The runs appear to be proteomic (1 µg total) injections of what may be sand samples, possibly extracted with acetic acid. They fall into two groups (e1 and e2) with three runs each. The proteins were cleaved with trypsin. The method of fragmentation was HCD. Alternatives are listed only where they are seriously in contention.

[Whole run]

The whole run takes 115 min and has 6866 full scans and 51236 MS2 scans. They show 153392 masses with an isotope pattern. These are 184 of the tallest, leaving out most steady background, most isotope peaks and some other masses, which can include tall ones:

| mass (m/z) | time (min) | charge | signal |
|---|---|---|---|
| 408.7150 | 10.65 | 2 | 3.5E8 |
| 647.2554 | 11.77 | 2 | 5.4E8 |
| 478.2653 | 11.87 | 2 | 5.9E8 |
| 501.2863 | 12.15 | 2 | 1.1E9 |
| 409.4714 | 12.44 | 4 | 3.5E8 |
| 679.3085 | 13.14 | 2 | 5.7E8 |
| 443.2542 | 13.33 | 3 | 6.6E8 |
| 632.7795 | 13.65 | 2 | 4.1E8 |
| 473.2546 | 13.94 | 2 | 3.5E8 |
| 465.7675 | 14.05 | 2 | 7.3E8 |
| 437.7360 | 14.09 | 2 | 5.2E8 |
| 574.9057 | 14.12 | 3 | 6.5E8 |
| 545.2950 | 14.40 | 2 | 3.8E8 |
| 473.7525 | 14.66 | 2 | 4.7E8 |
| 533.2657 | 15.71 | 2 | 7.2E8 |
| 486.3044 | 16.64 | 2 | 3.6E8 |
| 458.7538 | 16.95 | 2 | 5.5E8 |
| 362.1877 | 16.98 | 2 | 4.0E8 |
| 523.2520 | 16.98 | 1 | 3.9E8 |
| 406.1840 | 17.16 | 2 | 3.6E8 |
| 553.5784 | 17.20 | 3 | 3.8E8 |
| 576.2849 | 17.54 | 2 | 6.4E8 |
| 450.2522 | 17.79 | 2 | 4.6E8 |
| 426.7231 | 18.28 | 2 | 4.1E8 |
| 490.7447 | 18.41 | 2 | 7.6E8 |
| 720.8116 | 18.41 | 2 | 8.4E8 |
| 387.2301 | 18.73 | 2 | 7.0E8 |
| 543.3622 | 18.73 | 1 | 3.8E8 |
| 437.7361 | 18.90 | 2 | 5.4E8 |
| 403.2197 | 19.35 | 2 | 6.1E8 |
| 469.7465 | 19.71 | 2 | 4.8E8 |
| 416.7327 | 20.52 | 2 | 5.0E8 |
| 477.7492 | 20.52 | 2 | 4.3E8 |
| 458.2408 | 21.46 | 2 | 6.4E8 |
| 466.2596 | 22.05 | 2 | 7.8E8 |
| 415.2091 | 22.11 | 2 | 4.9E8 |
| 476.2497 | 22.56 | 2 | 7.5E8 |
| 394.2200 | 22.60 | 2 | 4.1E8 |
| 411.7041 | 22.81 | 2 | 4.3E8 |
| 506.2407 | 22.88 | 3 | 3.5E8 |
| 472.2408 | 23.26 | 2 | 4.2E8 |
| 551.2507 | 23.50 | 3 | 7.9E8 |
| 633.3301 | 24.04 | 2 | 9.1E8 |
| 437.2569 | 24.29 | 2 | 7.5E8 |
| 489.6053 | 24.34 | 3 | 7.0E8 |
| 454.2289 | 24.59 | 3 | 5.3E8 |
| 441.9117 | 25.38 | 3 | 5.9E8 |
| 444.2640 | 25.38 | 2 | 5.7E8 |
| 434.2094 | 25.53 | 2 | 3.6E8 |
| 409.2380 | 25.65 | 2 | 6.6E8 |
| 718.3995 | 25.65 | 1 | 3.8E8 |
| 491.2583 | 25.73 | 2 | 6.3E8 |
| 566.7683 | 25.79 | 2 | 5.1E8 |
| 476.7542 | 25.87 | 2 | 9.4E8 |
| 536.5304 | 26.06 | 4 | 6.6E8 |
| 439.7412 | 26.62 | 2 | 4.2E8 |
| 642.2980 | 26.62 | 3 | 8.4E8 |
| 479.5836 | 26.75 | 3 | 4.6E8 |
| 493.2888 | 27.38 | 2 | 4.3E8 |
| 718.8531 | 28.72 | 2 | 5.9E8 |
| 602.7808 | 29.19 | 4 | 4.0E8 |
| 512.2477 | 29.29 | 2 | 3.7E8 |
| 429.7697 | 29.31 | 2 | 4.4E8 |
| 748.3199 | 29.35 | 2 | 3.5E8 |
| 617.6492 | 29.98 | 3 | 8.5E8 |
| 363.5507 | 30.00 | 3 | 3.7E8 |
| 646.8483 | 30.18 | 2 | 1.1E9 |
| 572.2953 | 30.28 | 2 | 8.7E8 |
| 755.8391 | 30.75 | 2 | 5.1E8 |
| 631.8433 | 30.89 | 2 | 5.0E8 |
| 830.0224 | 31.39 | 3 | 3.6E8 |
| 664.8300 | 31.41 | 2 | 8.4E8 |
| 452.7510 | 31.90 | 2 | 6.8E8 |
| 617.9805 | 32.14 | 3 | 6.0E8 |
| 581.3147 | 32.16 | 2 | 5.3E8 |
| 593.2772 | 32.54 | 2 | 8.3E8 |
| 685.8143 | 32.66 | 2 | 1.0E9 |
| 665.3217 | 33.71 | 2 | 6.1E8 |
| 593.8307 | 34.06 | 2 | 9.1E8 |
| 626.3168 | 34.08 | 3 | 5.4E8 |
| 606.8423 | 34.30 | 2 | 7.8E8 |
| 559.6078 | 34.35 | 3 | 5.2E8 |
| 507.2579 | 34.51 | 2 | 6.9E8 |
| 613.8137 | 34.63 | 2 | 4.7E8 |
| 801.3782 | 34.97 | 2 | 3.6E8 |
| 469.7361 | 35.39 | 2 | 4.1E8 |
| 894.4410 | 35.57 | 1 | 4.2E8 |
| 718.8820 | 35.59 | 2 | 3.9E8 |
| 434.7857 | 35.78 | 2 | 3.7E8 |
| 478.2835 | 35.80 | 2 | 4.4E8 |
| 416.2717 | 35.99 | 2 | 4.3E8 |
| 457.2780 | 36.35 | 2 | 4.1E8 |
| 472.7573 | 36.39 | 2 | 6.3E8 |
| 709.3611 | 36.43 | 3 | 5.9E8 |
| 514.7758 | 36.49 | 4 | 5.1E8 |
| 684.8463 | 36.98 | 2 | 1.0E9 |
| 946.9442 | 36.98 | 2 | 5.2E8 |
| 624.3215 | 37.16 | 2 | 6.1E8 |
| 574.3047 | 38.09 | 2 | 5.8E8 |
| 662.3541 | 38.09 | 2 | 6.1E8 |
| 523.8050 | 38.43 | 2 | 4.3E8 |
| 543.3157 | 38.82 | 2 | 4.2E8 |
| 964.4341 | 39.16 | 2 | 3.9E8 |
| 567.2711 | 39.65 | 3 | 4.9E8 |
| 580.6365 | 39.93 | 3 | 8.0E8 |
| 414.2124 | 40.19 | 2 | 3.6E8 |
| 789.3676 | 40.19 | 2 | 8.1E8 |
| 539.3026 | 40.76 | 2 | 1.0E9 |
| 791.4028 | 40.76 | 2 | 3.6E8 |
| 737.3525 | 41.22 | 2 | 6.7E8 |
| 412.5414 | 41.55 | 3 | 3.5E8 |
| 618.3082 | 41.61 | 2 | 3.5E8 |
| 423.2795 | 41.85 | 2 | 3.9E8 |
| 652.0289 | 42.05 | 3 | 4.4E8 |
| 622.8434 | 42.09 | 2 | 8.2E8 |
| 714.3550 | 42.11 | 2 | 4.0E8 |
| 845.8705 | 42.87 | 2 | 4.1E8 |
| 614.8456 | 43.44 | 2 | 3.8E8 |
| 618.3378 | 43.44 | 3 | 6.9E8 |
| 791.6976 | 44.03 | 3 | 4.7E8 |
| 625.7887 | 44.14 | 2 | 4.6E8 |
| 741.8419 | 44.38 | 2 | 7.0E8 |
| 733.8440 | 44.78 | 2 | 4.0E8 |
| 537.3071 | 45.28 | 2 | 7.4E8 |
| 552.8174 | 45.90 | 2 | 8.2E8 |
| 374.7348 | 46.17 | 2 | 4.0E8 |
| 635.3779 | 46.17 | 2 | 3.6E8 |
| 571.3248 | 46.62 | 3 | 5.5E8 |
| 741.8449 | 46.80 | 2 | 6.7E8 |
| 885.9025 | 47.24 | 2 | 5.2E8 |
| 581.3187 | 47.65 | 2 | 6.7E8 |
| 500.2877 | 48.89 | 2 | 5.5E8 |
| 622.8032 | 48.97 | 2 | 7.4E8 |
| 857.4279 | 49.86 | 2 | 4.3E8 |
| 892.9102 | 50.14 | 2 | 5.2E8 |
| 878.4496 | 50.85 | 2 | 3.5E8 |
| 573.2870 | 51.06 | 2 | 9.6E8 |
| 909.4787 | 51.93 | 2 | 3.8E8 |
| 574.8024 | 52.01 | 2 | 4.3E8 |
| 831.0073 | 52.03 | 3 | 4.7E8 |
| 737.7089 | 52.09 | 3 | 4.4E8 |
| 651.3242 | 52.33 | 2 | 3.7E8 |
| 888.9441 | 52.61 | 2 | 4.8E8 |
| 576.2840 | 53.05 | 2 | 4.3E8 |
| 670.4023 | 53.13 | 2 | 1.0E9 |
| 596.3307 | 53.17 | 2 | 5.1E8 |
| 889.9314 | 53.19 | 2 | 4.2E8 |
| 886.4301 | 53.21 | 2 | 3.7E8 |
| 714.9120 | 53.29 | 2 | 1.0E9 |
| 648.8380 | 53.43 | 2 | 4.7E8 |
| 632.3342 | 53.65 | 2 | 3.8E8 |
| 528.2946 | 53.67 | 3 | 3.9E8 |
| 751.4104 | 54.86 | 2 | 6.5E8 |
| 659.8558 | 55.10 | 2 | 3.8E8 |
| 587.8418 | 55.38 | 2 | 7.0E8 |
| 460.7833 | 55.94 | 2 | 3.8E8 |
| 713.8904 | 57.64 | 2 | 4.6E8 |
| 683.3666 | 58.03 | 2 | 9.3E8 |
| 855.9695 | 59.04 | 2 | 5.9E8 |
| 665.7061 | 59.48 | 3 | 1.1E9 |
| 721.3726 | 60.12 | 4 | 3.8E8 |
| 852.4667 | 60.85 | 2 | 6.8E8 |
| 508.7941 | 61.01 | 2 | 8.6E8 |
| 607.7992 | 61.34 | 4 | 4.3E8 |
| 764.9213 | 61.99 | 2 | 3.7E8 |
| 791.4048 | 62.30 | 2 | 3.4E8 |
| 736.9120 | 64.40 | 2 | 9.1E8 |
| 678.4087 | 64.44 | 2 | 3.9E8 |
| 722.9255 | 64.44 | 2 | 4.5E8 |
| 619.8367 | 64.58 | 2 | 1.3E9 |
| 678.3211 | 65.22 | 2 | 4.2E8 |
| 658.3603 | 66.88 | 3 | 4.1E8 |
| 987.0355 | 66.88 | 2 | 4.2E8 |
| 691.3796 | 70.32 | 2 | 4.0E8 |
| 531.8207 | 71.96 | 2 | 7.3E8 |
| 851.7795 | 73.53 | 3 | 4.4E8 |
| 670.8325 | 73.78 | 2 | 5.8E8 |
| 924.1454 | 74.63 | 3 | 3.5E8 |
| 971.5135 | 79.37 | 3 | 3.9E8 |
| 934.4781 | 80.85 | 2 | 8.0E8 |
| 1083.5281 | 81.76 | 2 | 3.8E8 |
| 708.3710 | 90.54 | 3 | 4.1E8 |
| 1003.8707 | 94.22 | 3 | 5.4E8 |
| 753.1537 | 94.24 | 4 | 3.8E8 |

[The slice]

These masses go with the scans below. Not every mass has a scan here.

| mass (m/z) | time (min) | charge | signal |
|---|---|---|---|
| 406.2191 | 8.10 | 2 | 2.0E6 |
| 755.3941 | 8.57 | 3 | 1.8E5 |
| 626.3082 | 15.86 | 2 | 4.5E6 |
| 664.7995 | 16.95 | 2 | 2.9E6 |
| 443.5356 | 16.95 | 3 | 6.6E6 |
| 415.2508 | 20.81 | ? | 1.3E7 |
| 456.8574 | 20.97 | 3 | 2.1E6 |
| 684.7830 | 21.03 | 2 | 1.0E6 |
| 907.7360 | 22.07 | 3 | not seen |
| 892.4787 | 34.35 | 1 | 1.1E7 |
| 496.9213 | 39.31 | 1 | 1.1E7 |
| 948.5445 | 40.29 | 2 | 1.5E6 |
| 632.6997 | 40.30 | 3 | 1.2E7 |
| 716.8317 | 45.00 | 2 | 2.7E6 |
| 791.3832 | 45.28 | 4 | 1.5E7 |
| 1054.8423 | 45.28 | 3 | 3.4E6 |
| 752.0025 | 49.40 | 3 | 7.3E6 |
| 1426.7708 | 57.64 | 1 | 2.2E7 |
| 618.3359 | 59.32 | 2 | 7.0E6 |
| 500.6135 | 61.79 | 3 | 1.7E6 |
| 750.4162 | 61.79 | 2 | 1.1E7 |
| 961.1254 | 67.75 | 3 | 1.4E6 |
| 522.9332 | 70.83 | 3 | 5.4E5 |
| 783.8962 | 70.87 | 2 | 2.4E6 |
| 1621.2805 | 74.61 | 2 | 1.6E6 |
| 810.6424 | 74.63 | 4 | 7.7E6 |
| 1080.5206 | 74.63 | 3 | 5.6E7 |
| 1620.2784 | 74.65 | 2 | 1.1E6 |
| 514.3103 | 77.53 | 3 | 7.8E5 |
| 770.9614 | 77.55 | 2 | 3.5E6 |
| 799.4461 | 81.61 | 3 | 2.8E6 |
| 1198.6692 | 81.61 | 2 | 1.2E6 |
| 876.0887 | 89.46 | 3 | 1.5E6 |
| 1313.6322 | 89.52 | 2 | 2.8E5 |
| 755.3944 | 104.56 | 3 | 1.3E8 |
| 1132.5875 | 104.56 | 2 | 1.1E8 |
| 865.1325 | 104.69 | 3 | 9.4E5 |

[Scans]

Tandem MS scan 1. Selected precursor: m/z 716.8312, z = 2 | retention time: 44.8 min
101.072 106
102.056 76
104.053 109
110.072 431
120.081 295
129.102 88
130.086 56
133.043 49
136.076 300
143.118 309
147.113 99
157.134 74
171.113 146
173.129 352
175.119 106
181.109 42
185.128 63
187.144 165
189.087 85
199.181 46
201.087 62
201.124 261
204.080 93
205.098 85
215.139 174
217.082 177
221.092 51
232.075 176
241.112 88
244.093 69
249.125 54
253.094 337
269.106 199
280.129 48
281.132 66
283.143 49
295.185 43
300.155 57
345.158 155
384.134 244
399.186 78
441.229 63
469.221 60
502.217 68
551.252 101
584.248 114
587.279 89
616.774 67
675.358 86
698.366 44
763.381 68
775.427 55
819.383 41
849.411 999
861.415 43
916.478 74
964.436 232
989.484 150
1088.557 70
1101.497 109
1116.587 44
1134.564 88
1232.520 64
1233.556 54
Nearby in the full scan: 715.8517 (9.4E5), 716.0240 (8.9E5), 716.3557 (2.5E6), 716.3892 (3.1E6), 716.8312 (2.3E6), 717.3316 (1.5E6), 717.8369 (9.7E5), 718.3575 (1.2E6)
Peak annotations: 104.053 immonium M | 110.072 immonium H | 120.081 immonium F | 173.129 a2 | 201.124 b2 | 384.134 int(MHD) | 441.229 a4 | 469.221 b4 | 551.252 y9++ | 584.248 b5 | 587.279 int(PMAMR) | 616.774 y10++ | 849.411 y7 | 964.436 y8 | 1101.497 y9
Best hit: TVMHDPMAMRPF (0.70)

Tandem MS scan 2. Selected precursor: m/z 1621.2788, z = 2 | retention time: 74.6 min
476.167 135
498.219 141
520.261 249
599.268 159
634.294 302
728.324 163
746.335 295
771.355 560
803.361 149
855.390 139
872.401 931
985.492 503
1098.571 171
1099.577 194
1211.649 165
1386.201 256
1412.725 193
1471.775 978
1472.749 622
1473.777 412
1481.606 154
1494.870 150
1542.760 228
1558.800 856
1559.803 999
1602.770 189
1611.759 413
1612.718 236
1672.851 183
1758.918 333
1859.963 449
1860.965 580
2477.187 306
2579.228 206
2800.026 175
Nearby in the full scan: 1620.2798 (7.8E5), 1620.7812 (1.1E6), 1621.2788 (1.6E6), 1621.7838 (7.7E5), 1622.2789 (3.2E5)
Peak annotations: 520.261 y4 | 634.294 y5 | 746.335 b7-H2O | 771.355 y6 | 803.361 b8-H2O | 872.401 y7 | 985.492 y8 | 1098.571 y9 | 1099.577 y9 isotope | 1211.649 y10 | 1471.775 y12 | 1481.606 b14 | 1558.800 y13 | 1559.803 y13 isotope | 1611.759 precursor-NH3++ | 1758.918 y15 | 1859.963 y16 | 1860.965 y16 isotope
Best hit: EGEFSLTGSDDEITSISPYLIITHNC(cam)NVK with an M+2 precursor (0.90)

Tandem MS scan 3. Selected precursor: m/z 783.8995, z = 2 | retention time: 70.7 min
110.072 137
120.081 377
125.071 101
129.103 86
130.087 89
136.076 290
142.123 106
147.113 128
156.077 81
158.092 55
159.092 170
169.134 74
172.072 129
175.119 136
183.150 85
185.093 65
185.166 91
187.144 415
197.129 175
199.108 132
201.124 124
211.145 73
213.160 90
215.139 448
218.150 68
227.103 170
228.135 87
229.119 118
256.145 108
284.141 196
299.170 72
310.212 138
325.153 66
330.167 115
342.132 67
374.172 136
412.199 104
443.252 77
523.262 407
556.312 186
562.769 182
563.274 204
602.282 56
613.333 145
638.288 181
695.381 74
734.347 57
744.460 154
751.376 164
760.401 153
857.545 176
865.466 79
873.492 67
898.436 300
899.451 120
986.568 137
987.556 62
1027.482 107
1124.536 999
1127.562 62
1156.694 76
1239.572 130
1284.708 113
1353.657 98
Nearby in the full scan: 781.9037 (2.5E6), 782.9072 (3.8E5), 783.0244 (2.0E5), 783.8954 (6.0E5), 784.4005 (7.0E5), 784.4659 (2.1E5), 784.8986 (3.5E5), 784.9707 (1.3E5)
Peak annotations: 120.081 immonium F | 158.092 y1-NH3 | 175.119 y1 | 187.144 a2 | 197.129 b2-H2O | 199.108 int(PE-CO) | 201.124 int(LD-CO) | 215.139 b2 | 227.103 int(PE) | 229.119 int(LD) | 310.212 b3-H2O | 330.167 int(TLD) | 342.132 int(DPE) | 374.172 int(PEF) | 443.252 b4 | 523.262 y4 | 562.769 y9++ | 563.274 y9++ isotope | 602.282 int(PEFLD) | 638.288 y5 | 734.347 y6-NH3 | 751.376 y6 | 898.436 y7 | 1027.482 y8 | 1124.536 y9 | 1239.572 y10
Best hit: LTLDPEFLDSFNR (0.99)

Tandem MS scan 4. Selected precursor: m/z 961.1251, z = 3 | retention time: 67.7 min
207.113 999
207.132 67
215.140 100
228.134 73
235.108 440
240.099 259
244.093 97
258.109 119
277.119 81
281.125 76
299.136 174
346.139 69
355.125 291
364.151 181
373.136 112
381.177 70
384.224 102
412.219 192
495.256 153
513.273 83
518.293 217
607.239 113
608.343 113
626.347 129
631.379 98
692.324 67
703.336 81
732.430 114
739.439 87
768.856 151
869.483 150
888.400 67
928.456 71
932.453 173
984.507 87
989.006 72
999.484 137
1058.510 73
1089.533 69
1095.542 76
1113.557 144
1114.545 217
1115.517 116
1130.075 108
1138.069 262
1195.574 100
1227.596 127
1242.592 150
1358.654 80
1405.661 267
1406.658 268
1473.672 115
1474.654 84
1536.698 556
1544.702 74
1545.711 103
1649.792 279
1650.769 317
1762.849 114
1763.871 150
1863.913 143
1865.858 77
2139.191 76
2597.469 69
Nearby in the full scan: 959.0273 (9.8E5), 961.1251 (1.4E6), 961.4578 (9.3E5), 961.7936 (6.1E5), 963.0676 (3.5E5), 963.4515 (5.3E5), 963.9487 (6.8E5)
Peak annotations: 207.113 a2 | 215.140 int(LT) | 228.134 int(NL) | 235.108 b2 | 240.099 int(EQ-H2O) | 244.093 int(QD) | 258.109 int(EQ) | 277.119 int(FE) | 281.125 int(PSN-H2O) | 299.136 int(PSN) | 346.139 b3-H2O | 355.125 int(EQD-H2O) | 364.151 b3 | 373.136 int(EQD) | 412.219 int(PSNL) | 518.293 y5 | 607.239 b5 | 626.347 int(PSNLTL) | 631.379 y6 | 703.336 y12++ | 732.430 y7 | 768.856 y13++ | 869.483 y8 | 932.453 y16++ | 984.507 y9 | 989.006 y17++ | 1089.533 y19++ | 1095.542 y10-H2O | 1113.557 y10 | 1138.069 y20++ | 1195.574 y21++ | 1242.592 y11 | 1405.661 y12 | 1406.658 y12 isotope | 1536.698 y13 | 1649.792 y14 | 1762.849 y15 | 1863.913 y16
Best hit: SFEQDPSNLTLIMYEEDHTIGNSIK (0.99)

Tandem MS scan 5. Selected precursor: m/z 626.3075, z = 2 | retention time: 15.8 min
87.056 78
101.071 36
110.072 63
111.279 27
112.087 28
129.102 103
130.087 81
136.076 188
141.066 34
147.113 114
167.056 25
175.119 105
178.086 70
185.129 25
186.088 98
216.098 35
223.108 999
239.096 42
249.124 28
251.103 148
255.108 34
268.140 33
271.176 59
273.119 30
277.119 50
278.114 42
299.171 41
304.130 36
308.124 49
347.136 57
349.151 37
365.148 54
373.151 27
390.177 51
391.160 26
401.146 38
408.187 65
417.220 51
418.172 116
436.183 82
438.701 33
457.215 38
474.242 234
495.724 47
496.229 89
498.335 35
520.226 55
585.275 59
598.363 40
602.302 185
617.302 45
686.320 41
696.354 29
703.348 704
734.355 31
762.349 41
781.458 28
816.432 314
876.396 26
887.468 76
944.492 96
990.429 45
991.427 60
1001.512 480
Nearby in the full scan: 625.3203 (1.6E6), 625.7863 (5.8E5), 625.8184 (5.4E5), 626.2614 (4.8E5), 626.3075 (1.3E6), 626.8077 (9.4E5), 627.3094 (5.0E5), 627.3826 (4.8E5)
Peak annotations: 101.071 immonium Q | 112.087 immonium R-NH3 | 136.076 immonium Y | 175.119 y1 | 185.129 int(AI) | 186.088 int(QG) | 223.108 a2 | 251.103 b2 | 278.114 int(YGG) | 299.171 int(GGAI) | 308.124 b3 | 347.136 b4-H2O | 349.151 int(YGGA) | 365.148 b4 | 408.187 a5 | 417.220 y4 | 418.172 b5-H2O | 436.183 b5 | 457.215 y5-NH3 | 474.242 y5 | 585.275 y6-NH3 | 602.302 y6 | 617.302 precursor-H2O++ | 686.320 y7-NH3 | 703.348 y7 | 816.432 y8 | 887.468 y9 | 944.492 y10 | 1001.512 y11
Best hit: SYGGAITQGGGQR (0.99)

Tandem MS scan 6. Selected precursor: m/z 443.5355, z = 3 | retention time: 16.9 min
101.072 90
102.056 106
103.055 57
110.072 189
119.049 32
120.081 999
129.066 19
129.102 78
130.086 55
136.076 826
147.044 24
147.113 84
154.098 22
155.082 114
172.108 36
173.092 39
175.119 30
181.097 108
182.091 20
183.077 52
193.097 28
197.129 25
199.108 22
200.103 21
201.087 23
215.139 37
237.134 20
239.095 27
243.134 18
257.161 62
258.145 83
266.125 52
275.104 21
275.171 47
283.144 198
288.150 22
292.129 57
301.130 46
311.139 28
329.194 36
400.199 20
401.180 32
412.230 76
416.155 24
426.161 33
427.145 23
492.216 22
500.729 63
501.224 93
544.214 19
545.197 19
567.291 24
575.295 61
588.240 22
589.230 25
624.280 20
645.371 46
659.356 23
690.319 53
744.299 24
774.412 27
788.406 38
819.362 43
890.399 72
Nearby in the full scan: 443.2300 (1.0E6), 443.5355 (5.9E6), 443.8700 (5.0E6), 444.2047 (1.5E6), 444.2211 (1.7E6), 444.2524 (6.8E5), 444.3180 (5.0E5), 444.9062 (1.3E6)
Peak annotations: 101.072 immonium Q | 102.056 immonium E | 110.072 immonium H | 120.081 immonium F | 129.102 y1-H2O | 130.086 y1-NH3 | 136.076 immonium Y | 147.113 y1 | 172.108 int(QA-CO) | 173.092 int(AE-CO) | 183.077 int(AE-H2O) | 200.103 int(QA) | 201.087 int(AE) | 257.161 y2-H2O | 258.145 y2-NH3 | 266.125 int(HQ) | 275.171 y2 | 283.144 a2 | 288.150 y4++ | 292.129 int(YQ) | 301.130 int(YH) | 311.139 b2 | 401.180 y6-H2O++ | 412.230 y3 | 416.155 int(DYH) | 500.729 y8-H2O++ | 501.224 y8-NH3++ | 544.214 int(DYHQ) | 545.197 int(EDYH) | 575.295 y4 | 690.319 y5 | 819.362 y6 | 890.399 y7
Best hit: FYQAEDYHQK (0.99)

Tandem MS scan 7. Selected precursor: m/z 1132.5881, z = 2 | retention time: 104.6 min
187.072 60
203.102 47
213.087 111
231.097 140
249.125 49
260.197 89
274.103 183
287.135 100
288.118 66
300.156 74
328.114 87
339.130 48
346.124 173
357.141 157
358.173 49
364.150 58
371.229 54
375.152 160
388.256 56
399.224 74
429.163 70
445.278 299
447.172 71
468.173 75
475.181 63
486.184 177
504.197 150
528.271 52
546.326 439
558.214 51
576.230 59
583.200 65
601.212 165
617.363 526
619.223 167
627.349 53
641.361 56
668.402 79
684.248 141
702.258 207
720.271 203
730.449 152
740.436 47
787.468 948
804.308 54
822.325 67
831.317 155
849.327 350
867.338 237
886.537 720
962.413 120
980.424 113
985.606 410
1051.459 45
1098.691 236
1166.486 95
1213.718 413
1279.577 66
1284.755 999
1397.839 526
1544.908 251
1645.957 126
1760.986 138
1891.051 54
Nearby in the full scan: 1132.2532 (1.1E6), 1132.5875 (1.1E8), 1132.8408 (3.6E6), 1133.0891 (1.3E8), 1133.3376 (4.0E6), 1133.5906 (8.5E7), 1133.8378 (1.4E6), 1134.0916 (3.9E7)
Peak annotations: 187.072 int(GE) | 203.102 int(ET-CO) | 213.087 int(ET-H2O) | 231.097 int(ET) | 249.125 int(TF) | 260.197 y2 | 274.103 b3 | 287.135 int(TGQ) | 288.118 int(GET) | 300.156 int(IAD) | 328.114 int(TED-H2O) | 346.124 int(TED) | 357.141 b4-H2O | 358.173 int(ATGQ) | 364.150 int(DTF) | 371.229 y3-NH3 | 375.152 b4 | 388.256 y3 | 399.224 int(ADLV) | 445.278 y4 | 447.172 int(TEDT) | 486.184 b5-H2O | 504.197 b5 | 546.326 y5 | 601.212 b6-H2O | 617.363 y6 | 619.223 b6 | 702.258 b7-H2O | 720.271 b7 | 730.449 y7 | 787.468 y8 | 849.327 b8-H2O | 867.338 b8 | 886.537 y9 | 962.413 b9-H2O | 980.424 b9 | 985.606 y10 | 1051.459 b10 | 1098.691 y11 | 1166.486 b11 | 1213.718 y12 | 1279.577 b12 | 1284.755 y13 | 1397.839 y14 | 1544.908 y15 | 1645.957 y16 | 1760.986 y17
Best hit: SGETEDTFIADLVVGLATGQIK (0.99)

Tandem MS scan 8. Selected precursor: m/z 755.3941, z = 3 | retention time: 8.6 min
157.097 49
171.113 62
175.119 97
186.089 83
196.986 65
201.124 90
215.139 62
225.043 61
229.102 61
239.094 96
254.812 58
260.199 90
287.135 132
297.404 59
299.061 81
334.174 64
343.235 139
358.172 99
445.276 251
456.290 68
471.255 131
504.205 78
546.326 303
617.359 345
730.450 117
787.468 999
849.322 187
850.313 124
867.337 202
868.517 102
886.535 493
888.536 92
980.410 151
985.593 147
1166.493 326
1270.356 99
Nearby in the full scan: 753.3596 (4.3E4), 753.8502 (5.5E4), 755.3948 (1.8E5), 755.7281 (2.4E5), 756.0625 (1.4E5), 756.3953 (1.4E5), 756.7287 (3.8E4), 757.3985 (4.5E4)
The same neutral mass as scan 7, at another charge, but 96 min earlier. Recurring here: scan 7's y2, y4, y5, y6, y7, y8, y9 and y10.
Peak annotations: 157.097 int(VG) | 171.113 int(GL) | 186.089 int(GQ) | 260.199 y2 | 287.135 int(TGQ) | 358.172 int(ATGQ) | 445.276 y4 | 546.326 y5 | 617.359 y6 | 730.450 y7 | 787.468 y8 | 849.322 b8-H2O | 867.337 b8 | 868.517 y9-H2O | 886.535 y9 | 980.410 b9 | 985.593 y10 | 1166.493 b11
Best hit: SGETEDTFIADLVVGLATGQIK (0.99)

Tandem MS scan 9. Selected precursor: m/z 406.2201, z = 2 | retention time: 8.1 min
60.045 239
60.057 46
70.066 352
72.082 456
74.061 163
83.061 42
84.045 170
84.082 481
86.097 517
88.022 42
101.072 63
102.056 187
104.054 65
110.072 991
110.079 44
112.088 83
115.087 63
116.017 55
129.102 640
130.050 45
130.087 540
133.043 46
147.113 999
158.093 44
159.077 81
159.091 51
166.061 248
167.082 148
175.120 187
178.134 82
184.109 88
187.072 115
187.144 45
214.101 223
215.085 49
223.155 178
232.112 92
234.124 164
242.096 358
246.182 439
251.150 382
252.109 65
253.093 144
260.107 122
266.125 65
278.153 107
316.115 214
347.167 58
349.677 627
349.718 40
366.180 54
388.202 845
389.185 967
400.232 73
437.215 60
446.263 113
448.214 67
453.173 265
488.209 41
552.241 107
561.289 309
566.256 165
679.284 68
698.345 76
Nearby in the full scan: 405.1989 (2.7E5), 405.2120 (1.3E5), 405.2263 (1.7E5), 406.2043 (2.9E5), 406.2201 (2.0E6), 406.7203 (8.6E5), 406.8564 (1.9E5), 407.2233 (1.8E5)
Peak annotations: 72.082 immonium V | 84.045 immonium E-H2O | 84.082 immonium K-NH3 | 86.097 immonium L/I | 102.056 immonium E | 110.072 immonium H | 129.102 y1-H2O | 130.087 y1-NH3 | 147.113 y1 | 159.077 int(DA-CO) | 187.072 int(DA) | 223.155 a2 | 246.182 y2 | 251.150 b2 | 253.093 int(HD) | 316.115 int(DAE) | 349.677 y6++ | 366.180 b3 | 437.215 b4 | 446.263 y4 | 453.173 int(HDAE) | 561.289 y5 | 566.256 b5 | 698.345 y6
Best hit: LHDAEVK (0.99)

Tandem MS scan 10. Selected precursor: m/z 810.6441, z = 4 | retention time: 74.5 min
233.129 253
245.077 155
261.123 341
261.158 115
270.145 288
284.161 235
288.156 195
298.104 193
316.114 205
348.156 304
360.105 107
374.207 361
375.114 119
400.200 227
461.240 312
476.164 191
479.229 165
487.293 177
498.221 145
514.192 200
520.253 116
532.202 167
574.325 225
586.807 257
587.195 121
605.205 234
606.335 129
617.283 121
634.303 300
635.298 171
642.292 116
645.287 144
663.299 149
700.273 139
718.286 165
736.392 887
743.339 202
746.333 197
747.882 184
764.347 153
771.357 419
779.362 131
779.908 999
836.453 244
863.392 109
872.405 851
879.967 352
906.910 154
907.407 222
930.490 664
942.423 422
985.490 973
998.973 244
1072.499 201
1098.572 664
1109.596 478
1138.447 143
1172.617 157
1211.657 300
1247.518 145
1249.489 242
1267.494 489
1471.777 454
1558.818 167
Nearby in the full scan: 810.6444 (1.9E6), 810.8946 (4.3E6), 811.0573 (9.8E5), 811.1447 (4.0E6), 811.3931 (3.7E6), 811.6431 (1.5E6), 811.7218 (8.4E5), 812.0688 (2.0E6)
Peak annotations: 233.129 int(PY-CO) | 245.077 int(DE) | 261.123 int(PY) | 270.145 int(SIS-H2O) | 288.156 int(SIS) | 298.104 b3-H2O | 316.114 b3 | 348.156 int(SPY) | 360.105 int(DDE) | 374.207 int(PYL) | 375.114 int(GSDD) | 461.240 int(ISPY) | 487.293 int(PYLI) | 520.253 y4 | 532.202 b5-H2O | 606.335 y10++ | 634.303 y5 | 645.287 b6-H2O | 663.299 b6 | 736.392 y12++ | 746.333 b7-H2O | 764.347 b7 | 771.357 y6 | 779.908 y13++ | 836.453 y14++ | 872.405 y7 | 879.967 y15++ | 930.490 y16++ | 985.490 y8 | 1098.572 y9 | 1138.447 b11 | 1211.657 y10 | 1249.489 b12-H2O | 1267.494 b12 | 1471.777 y12 | 1558.818 y13
Best hit: EGEFSLTGSDDEITSISPYLIITHNC(cam)NVK (0.99)

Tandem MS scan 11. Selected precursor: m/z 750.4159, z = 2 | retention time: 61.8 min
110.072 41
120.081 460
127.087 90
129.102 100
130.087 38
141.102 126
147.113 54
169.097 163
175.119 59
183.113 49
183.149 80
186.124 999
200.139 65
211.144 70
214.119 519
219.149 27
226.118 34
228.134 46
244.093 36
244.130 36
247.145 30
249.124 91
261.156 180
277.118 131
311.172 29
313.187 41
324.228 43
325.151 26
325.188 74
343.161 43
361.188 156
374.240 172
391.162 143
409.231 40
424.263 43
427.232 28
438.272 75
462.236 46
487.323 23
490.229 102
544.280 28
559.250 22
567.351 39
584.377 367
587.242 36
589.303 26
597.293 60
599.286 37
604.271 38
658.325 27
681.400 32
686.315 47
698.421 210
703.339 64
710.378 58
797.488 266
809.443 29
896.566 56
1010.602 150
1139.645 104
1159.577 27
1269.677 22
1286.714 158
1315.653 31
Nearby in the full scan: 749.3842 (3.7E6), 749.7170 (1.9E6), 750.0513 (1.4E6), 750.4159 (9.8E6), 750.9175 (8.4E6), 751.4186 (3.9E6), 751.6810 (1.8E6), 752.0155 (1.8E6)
Peak annotations: 120.081 immonium F | 129.102 y1-H2O | 130.087 y1-NH3 | 147.113 y1 | 183.149 int(PI-CO) | 186.124 a2 | 200.139 int(LN-CO) | 211.144 int(PI) | 214.119 b2 | 219.149 int(VF-CO) | 228.134 int(LN) | 244.093 int(EN) | 244.130 y2-NH3 | 247.145 int(VF) | 249.124 int(FE-CO) | 261.156 y2 | 277.118 int(FE) | 311.172 int(VNP) | 313.187 int(NVV) | 324.228 int(PIL) | 325.151 int(ENV-H2O) | 325.188 int(NPI) | 343.161 int(ENV) | 361.188 b3 | 374.240 y3 | 391.162 int(FEN) | 427.232 int(NVVN) | 438.272 int(NPIL) | 462.236 a4 | 487.323 y4 | 490.229 b4 | 567.351 y5-NH3 | 584.377 y5 | 587.242 b5-NH3 | 604.271 b5 | 681.400 y6-NH3 | 686.315 b6-NH3 | 698.421 y6 | 703.339 b6 | 797.488 y7 | 896.566 y8 | 1010.602 y9 | 1139.645 y10 | 1269.677 y11-NH3 | 1286.714 y11
Best hit: NVFENVVNPILNK (0.99)

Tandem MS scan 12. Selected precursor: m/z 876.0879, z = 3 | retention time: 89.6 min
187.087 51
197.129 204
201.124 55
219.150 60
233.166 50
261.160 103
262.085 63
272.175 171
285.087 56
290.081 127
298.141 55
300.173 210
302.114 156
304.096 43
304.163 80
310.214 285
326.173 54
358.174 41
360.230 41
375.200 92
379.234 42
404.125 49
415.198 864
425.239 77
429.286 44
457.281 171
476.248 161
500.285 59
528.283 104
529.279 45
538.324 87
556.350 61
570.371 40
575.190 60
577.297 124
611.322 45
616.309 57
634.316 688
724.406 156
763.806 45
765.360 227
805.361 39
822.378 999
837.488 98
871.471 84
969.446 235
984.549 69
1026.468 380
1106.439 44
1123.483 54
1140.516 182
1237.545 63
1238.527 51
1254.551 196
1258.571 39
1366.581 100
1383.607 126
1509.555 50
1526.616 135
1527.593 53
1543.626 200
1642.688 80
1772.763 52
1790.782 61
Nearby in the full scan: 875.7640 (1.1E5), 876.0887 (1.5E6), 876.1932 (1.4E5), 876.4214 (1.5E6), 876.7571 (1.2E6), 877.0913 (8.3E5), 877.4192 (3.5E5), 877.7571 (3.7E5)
Peak annotations: 197.129 int(PV) | 233.166 int(LF-CO) | 261.160 int(LF) | 262.085 int(C(cam)E-CO) | 272.175 a2 | 290.081 int(C(cam)E) | 300.173 b2 | 302.114 int(WD) | 304.163 y2 | 310.214 int(LPV) | 326.173 int(DLP) | 358.174 y3-NH3 | 360.230 int(VLF) | 375.200 y3 | 404.125 int(C(cam)EN) | 415.198 b3 | 425.239 int(DLPV) | 457.281 int(PVLF) | 476.248 y4 | 500.285 a4 | 528.283 b4 | 556.350 int(PVLFV) | 577.297 y5 | 616.309 y6-H2O | 634.316 y6 | 724.406 b6 | 763.806 y14-NH3++ | 765.360 y7 | 805.361 y8-NH3 | 822.378 y8 | 837.488 b7 | 969.446 y9 | 984.549 b8 | 1026.468 y10 | 1123.483 y11-NH3 | 1140.516 y11 | 1237.545 y12-NH3 | 1254.551 y12 | 1366.581 y13-NH3 | 1383.607 y13 | 1526.616 y14-NH3 | 1543.626 y14 | 1642.688 y15 | 1772.763 y16-NH3
Best hit: LWDLPVLFVC(cam)ENNGFGMGTTAER (0.99)

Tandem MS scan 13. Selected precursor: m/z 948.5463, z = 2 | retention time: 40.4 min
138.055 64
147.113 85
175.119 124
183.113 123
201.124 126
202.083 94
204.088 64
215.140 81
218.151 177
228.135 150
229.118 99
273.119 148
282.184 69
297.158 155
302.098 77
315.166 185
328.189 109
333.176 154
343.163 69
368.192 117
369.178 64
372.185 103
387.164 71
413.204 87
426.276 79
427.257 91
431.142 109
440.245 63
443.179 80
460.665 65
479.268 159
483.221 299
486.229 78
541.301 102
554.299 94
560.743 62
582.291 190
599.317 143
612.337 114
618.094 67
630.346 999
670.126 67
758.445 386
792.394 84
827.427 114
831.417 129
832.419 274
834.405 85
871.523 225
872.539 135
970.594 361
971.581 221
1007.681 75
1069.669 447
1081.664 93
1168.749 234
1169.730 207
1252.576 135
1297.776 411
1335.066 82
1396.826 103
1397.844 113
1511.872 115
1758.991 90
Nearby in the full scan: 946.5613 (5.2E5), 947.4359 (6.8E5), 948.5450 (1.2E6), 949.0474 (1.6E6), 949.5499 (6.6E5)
Peak annotations: 147.113 y1 | 201.124 y2-NH3 | 202.083 int(NS) | 218.151 y2 | 228.135 b2 | 229.118 int(VE) | 273.119 int(NSA) | 297.158 b3-H2O | 315.166 b3 | 328.189 int(VEV) | 333.176 y3 | 343.163 int(NVE) | 368.192 b4-H2O | 369.178 b4-NH3 | 387.164 int(NSAN) | 413.204 int(PTVD) | 427.257 int(VEVV) | 483.221 b5-NH3 | 582.291 b6-NH3 | 599.317 b6 | 612.337 y6-H2O | 630.346 y6 | 758.445 y7 | 827.427 b8 | 871.523 y8 | 970.594 y9 | 1069.669 y10 | 1168.749 y11 | 1297.776 y12 | 1396.826 y13
Best hit: LNSANVEVVVIKPTVDAK (0.99)

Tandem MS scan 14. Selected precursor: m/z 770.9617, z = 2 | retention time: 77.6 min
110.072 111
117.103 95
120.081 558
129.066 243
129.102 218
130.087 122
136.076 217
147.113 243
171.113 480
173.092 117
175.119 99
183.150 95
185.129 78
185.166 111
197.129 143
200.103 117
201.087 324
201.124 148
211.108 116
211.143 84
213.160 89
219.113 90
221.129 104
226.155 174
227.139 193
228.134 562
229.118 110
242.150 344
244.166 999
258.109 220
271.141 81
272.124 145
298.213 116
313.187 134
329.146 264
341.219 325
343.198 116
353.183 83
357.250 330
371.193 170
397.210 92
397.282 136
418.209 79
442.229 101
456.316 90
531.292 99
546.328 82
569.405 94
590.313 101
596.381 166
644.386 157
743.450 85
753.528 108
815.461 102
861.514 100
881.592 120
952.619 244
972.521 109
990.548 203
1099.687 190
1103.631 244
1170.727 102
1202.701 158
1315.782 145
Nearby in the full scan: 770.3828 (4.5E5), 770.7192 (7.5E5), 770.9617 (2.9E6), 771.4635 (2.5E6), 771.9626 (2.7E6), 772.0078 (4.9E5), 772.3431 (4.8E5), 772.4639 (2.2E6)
Peak annotations: 120.081 immonium F | 129.066 int(GA) | 129.102 y1-H2O | 130.087 y1-NH3 | 147.113 y1 | 171.113 b2 | 173.092 int(AE-CO) | 183.150 int(IP-CO) | 185.129 int(AL) | 185.166 int(LV-CO) | 200.103 int(AQ) | 201.087 int(AE) | 211.143 int(IP) | 213.160 int(LV) | 219.113 int(AF) | 226.155 y2-H2O | 227.139 y2-NH3 | 242.150 b3 | 244.166 y2 | 258.109 int(GAE) | 271.141 int(AQA) | 272.124 int(AEA) | 298.213 int(ALL) | 313.187 int(QAL) | 329.146 int(GAEA) | 343.198 a4 | 353.183 b4-H2O | 357.250 y3 | 371.193 b4 | 397.282 int(ALLV) | 418.209 int(AFAQ) | 442.229 b5 | 456.316 y4 | 569.405 y5 | 753.528 y7 | 952.619 y9 | 972.521 b10 | 1099.687 y10 | 1170.727 y11
Best hit: LGAEAFAQALLVIPK (0.99)

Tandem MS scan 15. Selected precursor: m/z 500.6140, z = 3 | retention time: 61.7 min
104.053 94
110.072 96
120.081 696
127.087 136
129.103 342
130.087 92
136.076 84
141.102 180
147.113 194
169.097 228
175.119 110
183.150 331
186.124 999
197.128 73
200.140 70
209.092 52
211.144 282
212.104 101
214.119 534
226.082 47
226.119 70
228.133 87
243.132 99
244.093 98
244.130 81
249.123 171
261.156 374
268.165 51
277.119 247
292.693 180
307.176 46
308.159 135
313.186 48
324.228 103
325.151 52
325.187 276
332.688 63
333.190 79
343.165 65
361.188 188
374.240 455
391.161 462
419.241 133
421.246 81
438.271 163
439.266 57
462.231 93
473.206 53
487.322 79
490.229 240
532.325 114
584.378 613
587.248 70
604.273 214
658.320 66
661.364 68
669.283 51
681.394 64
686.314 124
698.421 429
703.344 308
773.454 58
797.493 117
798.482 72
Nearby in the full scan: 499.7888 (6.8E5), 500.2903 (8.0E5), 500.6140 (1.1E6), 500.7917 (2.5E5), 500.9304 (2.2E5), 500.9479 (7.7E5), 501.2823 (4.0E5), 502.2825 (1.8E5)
Same neutral mass as scan 11, in a different charge state and at about the same time. Recurring here: that scan's b6, y1, y2, y3, y4, y5, y6 and y7.
Peak annotations: 120.081 immonium F | 129.103 y1-H2O | 130.087 y1-NH3 | 147.113 y1 | 183.150 int(PI-CO) | 186.124 a2 | 200.140 int(LN-CO) | 211.144 int(PI) | 212.104 int(NP) | 214.119 b2 | 226.082 int(EN-H2O) | 228.133 int(LN) | 244.093 int(EN) | 244.130 y2-NH3 | 249.123 int(FE-CO) | 261.156 y2 | 277.119 int(FE) | 292.693 y5++ | 313.186 int(NVV) | 324.228 int(PIL) | 325.187 int(NPI) | 333.190 a3 | 361.188 b3 | 374.240 y3 | 391.161 int(FEN) | 438.271 int(NPIL) | 473.206 b4-NH3 | 487.322 y4 | 490.229 b4 | 584.378 y5 | 587.248 b5-NH3 | 604.273 b5 | 681.394 y6-NH3 | 686.314 b6-NH3 | 698.421 y6 | 703.344 b6 | 797.493 y7
Best hit: NVFENVVNPILNK (0.99)

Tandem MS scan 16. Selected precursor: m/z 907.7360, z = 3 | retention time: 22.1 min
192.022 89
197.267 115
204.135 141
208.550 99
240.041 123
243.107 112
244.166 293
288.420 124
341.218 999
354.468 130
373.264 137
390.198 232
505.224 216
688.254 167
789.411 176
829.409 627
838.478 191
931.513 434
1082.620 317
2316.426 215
Peak annotations: 244.166 y2 | 341.218 y3 | 789.411 y7
Best hit: AMENQNQAKPEGSGEDDEGEYVPPK with an M+2 precursor (0.55)

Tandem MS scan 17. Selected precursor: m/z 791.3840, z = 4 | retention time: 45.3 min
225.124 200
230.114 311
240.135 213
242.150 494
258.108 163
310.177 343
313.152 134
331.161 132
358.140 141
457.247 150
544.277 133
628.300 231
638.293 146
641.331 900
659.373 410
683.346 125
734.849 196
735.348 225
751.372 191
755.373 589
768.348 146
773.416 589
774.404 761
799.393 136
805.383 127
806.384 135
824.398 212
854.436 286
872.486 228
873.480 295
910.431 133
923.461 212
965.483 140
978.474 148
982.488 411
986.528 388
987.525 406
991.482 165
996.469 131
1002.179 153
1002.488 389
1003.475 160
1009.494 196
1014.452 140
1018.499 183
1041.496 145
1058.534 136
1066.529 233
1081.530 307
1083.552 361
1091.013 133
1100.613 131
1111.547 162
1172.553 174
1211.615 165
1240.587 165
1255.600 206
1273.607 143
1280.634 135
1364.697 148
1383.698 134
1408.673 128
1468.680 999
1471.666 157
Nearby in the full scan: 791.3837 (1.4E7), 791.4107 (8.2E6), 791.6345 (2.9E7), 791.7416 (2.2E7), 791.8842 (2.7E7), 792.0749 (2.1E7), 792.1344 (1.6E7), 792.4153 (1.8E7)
Peak annotations: 230.114 b3 | 310.177 y2 | 313.152 b4-H2O | 331.161 b4 | 457.247 y3 | 544.277 y4 | 641.331 y5 | 734.849 y12++ | 735.348 y12++ isotope | 755.373 y6 | 799.393 y20+++ | 854.436 y7 | 965.483 y8-NH3 | 978.474 y25+++ | 1041.496 y17++ | 1081.530 b11 | 1091.013 b20++ | 1111.547 y9 | 1240.587 y10 | 1468.680 y12
Best hit: SAATLDAHSQVLDEQKPMEEQVNPSFYK (0.99)

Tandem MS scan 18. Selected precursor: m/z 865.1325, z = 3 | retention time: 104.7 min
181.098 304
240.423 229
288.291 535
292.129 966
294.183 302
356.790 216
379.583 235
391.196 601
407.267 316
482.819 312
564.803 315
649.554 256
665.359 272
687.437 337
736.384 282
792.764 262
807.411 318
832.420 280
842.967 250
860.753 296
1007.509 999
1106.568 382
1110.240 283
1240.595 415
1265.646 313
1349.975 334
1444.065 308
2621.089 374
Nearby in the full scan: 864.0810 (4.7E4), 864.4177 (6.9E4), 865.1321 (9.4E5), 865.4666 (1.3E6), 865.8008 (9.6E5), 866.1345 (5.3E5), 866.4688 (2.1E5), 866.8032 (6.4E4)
Peak annotations: 292.129 b2 | 294.183 y2 | 391.196 b3 | 407.267 y3 | 665.359 y5 | 736.384 y6 | 807.411 y7 | 832.420 b7 | 1007.509 y9 | 1106.568 y10
Best hit: YQVVVENIVTAIASVAEAAEELFK (0.90)

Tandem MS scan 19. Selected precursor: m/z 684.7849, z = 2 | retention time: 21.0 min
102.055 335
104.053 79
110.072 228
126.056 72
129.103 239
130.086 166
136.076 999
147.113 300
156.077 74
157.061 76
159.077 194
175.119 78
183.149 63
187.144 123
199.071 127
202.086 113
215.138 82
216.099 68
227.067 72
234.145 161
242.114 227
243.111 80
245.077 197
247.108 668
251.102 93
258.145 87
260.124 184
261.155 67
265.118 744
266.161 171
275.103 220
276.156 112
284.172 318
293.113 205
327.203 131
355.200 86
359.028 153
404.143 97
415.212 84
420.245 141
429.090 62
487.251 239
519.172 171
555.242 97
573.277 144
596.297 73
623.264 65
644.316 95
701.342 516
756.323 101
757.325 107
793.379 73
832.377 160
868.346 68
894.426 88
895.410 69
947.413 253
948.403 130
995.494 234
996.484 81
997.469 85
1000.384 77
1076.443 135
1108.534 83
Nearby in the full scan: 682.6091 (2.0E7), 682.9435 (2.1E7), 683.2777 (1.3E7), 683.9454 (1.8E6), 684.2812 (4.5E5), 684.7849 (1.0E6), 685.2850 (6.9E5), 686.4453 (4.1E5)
Peak annotations: 102.055 a1 | 104.053 immonium M | 110.072 immonium H | 129.103 y1-H2O | 130.086 y1-NH3 | 136.076 immonium Y | 147.113 y1 | 159.077 int(AS) | 216.099 int(GAS) | 227.067 int(ED-H2O) | 245.077 int(ED) | 265.118 a2 | 266.161 y2-H2O | 275.103 b2-H2O | 284.172 y2 | 293.113 b2 | 404.143 b3-H2O | 415.212 y3 | 519.172 b4-H2O | 573.277 y5 | 644.316 y6 | 701.342 y7 | 832.377 y8 | 947.413 y9 | 1076.443 y10
Best hit: EYEDMGASAMHK (0.99)

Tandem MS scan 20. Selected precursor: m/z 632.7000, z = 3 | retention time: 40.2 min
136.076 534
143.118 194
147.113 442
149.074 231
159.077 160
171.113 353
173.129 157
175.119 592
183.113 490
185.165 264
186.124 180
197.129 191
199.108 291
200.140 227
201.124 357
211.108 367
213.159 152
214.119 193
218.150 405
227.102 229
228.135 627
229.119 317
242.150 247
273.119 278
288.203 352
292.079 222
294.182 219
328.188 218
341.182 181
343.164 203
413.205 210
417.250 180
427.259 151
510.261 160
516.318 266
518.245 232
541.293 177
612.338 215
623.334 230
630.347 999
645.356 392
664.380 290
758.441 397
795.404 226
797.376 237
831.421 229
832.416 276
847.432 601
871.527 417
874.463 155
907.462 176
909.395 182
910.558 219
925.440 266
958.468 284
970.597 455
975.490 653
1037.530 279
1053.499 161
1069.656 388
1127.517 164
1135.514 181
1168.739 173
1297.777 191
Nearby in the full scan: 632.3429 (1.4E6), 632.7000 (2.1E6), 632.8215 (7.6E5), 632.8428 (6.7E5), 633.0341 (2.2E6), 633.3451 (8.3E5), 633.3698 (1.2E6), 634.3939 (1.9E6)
Same neutral mass as scan 13, at another charge and at about the same time. Shared peaks include scan 13's y2, y6, y7, y8, y9, y10, y11 and y12.
Peak annotations: 147.113 y1 | 200.140 a2 | 201.124 y2-NH3 | 211.108 b2-NH3 | 218.150 y2 | 228.135 b2 | 273.119 int(NSA) | 328.188 int(VEV) | 343.164 int(NVE) | 413.205 int(PTVD) | 427.259 y8-H2O++ | 612.338 y6-H2O | 630.347 y6 | 758.441 y7 | 871.527 y8 | 970.597 y9 | 1069.656 y10 | 1168.739 y11 | 1297.777 y12
Best hit: LNSANVEVVVIKPTVDAK (0.99)

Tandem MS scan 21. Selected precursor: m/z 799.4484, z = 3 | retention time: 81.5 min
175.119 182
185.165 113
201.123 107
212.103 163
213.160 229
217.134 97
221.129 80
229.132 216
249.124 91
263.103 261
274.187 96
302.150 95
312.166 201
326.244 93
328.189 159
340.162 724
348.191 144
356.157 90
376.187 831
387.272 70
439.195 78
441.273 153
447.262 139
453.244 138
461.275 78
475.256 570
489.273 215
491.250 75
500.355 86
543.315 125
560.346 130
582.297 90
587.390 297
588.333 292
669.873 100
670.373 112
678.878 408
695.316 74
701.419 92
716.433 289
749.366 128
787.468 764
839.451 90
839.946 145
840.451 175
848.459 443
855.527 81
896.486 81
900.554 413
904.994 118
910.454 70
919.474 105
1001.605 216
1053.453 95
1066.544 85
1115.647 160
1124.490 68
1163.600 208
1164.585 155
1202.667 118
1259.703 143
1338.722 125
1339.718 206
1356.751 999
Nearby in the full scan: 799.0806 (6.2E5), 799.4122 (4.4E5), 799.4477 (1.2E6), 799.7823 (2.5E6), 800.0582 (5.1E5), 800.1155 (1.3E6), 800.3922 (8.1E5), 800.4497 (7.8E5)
Peak annotations: 175.119 y1 | 185.165 int(IV-CO) | 201.123 int(SL) | 212.103 int(PGG) | 213.160 int(IV) | 263.103 b2 | 274.187 y2 | 326.244 int(IVI) | 328.189 int(DIV) | 340.162 int(PGGQ) | 348.191 a3 | 356.157 int(PGSN) | 376.187 b3 | 387.272 y3 | 441.273 int(DIVI) | 447.262 a4 | 475.256 b4 | 500.355 y4 | 560.346 a5 | 587.390 y5 | 588.333 b5 | 669.873 y13-H2O++ | 670.373 y13-NH3++ | 678.878 y13++ | 701.419 b6 | 716.433 y6 | 787.468 y7 | 839.451 y17-H2O++ | 839.946 y17-NH3++ | 840.451 y17-NH3++ isotope | 848.459 y17++ | 896.486 y18-NH3++ | 900.554 y8 | 904.994 y18++ | 1001.605 y9 | 1115.647 y10 | 1202.667 y11 | 1259.703 y12 | 1339.718 y13-NH3 | 1356.751 y13
Best hit: FDIVILPGGQPGSNTLAESLLVR (0.99)

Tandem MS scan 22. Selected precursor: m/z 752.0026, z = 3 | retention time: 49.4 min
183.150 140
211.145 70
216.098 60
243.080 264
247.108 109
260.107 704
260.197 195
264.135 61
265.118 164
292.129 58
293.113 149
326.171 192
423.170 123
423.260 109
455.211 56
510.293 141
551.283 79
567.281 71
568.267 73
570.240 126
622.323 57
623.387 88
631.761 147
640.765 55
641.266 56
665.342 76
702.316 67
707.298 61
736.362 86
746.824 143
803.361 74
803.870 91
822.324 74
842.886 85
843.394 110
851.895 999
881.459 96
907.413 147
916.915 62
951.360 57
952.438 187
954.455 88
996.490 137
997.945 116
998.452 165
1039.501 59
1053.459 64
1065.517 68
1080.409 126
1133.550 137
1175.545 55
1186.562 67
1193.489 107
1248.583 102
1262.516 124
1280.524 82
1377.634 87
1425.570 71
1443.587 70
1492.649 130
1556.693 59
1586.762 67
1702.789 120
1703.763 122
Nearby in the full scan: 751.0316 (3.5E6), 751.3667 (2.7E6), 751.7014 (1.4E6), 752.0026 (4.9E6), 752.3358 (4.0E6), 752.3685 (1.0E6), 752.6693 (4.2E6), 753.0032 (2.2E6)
Peak annotations: 183.150 int(PL-CO) | 211.145 int(PL) | 243.080 b2-NH3 | 260.107 b2 | 260.197 y2 | 264.135 int(QY-CO) | 265.118 int(YE-CO) | 292.129 int(QY) | 293.113 int(YE) | 326.171 int(PLD) | 423.170 b3 | 423.260 y3 | 455.211 int(EPLD) | 510.293 y4 | 567.281 y9++ | 570.240 int(PLDED) | 623.387 y5 | 707.298 int(PLDEDH) | 746.824 y12++ | 803.361 y13++ | 803.870 y13++ isotope | 842.886 y14-H2O++ | 843.394 y14-NH3++ | 851.895 y14++ | 881.459 y7 | 907.413 y15-H2O++ | 996.490 y8 | 997.945 y16++ | 998.452 y16++ isotope | 1053.459 y17-NH3++ | 1133.550 y9 | 1248.583 y10 | 1377.634 y11 | 1492.649 y12 | 1702.789 y14
Best hit: MQYEPLDEDHDEELSYIK (0.99)
Probably co-isolated: SGAQAIHPGYGFLSENAGFAEK/3 at m/z 751.03, with 216.098 b3 | 551.283 y5 | 622.323 y6 | 665.342 b7 | 736.362 y7 | 952.438 y9 | 1039.501 b11 | 1065.517 y10 | 1186.562 b12

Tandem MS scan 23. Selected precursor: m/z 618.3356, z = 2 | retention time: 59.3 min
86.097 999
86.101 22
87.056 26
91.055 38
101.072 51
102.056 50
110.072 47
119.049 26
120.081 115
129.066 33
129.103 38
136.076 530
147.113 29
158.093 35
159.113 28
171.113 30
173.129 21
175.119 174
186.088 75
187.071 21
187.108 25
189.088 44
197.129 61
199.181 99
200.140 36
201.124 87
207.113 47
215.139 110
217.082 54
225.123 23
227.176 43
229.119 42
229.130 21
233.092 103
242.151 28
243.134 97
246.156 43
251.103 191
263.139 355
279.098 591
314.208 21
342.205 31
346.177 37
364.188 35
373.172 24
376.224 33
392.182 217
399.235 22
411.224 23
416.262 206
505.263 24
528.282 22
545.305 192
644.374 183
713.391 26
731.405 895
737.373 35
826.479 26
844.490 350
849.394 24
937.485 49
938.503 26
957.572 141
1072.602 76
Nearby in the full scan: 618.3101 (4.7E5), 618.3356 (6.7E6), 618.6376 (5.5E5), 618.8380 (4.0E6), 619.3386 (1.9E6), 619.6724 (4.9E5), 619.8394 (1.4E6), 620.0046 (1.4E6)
Peak annotations: 86.097 immonium L/I | 102.056 immonium E | 136.076 immonium Y | 158.093 y1-NH3 | 159.113 int(SV-CO) | 171.113 int(GL) | 173.129 int(LS-CO) | 175.119 y1 | 187.071 int(EG) | 187.108 int(SV) | 199.181 int(LL-CO) | 201.124 int(LS) | 227.176 int(LL) | 229.119 int(DL) | 229.130 y2-NH3 | 242.151 int(GLA) | 246.156 y2 | 251.103 a2 | 279.098 b2 | 314.208 int(LLS) | 342.205 int(DLL) | 364.188 a3 | 373.172 int(SVEG) | 392.182 b3 | 399.235 y4-NH3 | 416.262 y4 | 505.263 b4 | 528.282 y5-NH3 | 545.305 y5 | 644.374 y6 | 713.391 y7-H2O | 731.405 y7 | 826.479 y8-H2O | 844.490 y8 | 957.572 y9 | 1072.602 y10
Best hit: YDLLSVEGLAR (0.99)

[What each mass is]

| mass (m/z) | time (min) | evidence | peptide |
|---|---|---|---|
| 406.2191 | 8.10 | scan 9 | LHDAEVK |
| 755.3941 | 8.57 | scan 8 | SGETEDTFIADLVVGLATGQIK |
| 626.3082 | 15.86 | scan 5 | SYGGAITQGGGQR |
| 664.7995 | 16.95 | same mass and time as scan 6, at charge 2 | FYQAEDYHQK |
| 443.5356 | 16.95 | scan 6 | FYQAEDYHQK |
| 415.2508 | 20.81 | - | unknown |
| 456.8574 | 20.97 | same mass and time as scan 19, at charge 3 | EYEDMGASAMHK |
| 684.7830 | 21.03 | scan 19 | EYEDMGASAMHK |
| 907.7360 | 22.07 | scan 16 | AMENQNQAKPEGSGEDDEGEYVPPK with an M+2 precursor (uncertain) |
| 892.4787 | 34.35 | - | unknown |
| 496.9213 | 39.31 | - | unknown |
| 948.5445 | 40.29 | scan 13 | LNSANVEVVVIKPTVDAK |
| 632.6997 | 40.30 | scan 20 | LNSANVEVVVIKPTVDAK |
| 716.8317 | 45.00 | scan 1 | TVMHDPMAMRPF (uncertain) |
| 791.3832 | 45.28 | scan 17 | SAATLDAHSQVLDEQKPMEEQVNPSFYK |
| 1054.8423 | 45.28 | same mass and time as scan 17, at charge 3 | SAATLDAHSQVLDEQKPMEEQVNPSFYK |
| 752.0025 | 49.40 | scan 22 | MQYEPLDEDHDEELSYIK |
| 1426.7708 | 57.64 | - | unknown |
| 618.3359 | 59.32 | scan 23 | YDLLSVEGLAR |
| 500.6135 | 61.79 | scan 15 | NVFENVVNPILNK |
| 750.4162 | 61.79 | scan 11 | NVFENVVNPILNK |
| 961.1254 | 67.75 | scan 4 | SFEQDPSNLTLIMYEEDHTIGNSIK |
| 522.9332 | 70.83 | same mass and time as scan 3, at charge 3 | LTLDPEFLDSFNR |
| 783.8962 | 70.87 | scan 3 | LTLDPEFLDSFNR |
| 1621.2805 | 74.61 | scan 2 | EGEFSLTGSDDEITSISPYLIITHNC(cam)NVK with an M+2 precursor |
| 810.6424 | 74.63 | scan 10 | EGEFSLTGSDDEITSISPYLIITHNC(cam)NVK |
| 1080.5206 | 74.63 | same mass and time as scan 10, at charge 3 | EGEFSLTGSDDEITSISPYLIITHNC(cam)NVK |
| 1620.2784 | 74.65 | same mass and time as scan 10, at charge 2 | EGEFSLTGSDDEITSISPYLIITHNC(cam)NVK |
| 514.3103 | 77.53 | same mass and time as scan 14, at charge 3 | LGAEAFAQALLVIPK |
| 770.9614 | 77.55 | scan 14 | LGAEAFAQALLVIPK |
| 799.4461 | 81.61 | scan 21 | FDIVILPGGQPGSNTLAESLLVR |
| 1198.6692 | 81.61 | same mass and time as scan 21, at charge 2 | FDIVILPGGQPGSNTLAESLLVR |
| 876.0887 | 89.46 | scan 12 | LWDLPVLFVC(cam)ENNGFGMGTTAER |
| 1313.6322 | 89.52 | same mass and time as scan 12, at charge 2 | LWDLPVLFVC(cam)ENNGFGMGTTAER |
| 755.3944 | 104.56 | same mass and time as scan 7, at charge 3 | SGETEDTFIADLVVGLATGQIK |
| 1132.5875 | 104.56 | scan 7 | SGETEDTFIADLVVGLATGQIK |
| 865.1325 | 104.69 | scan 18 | YQVVVENIVTAIASVAEAAEELFK |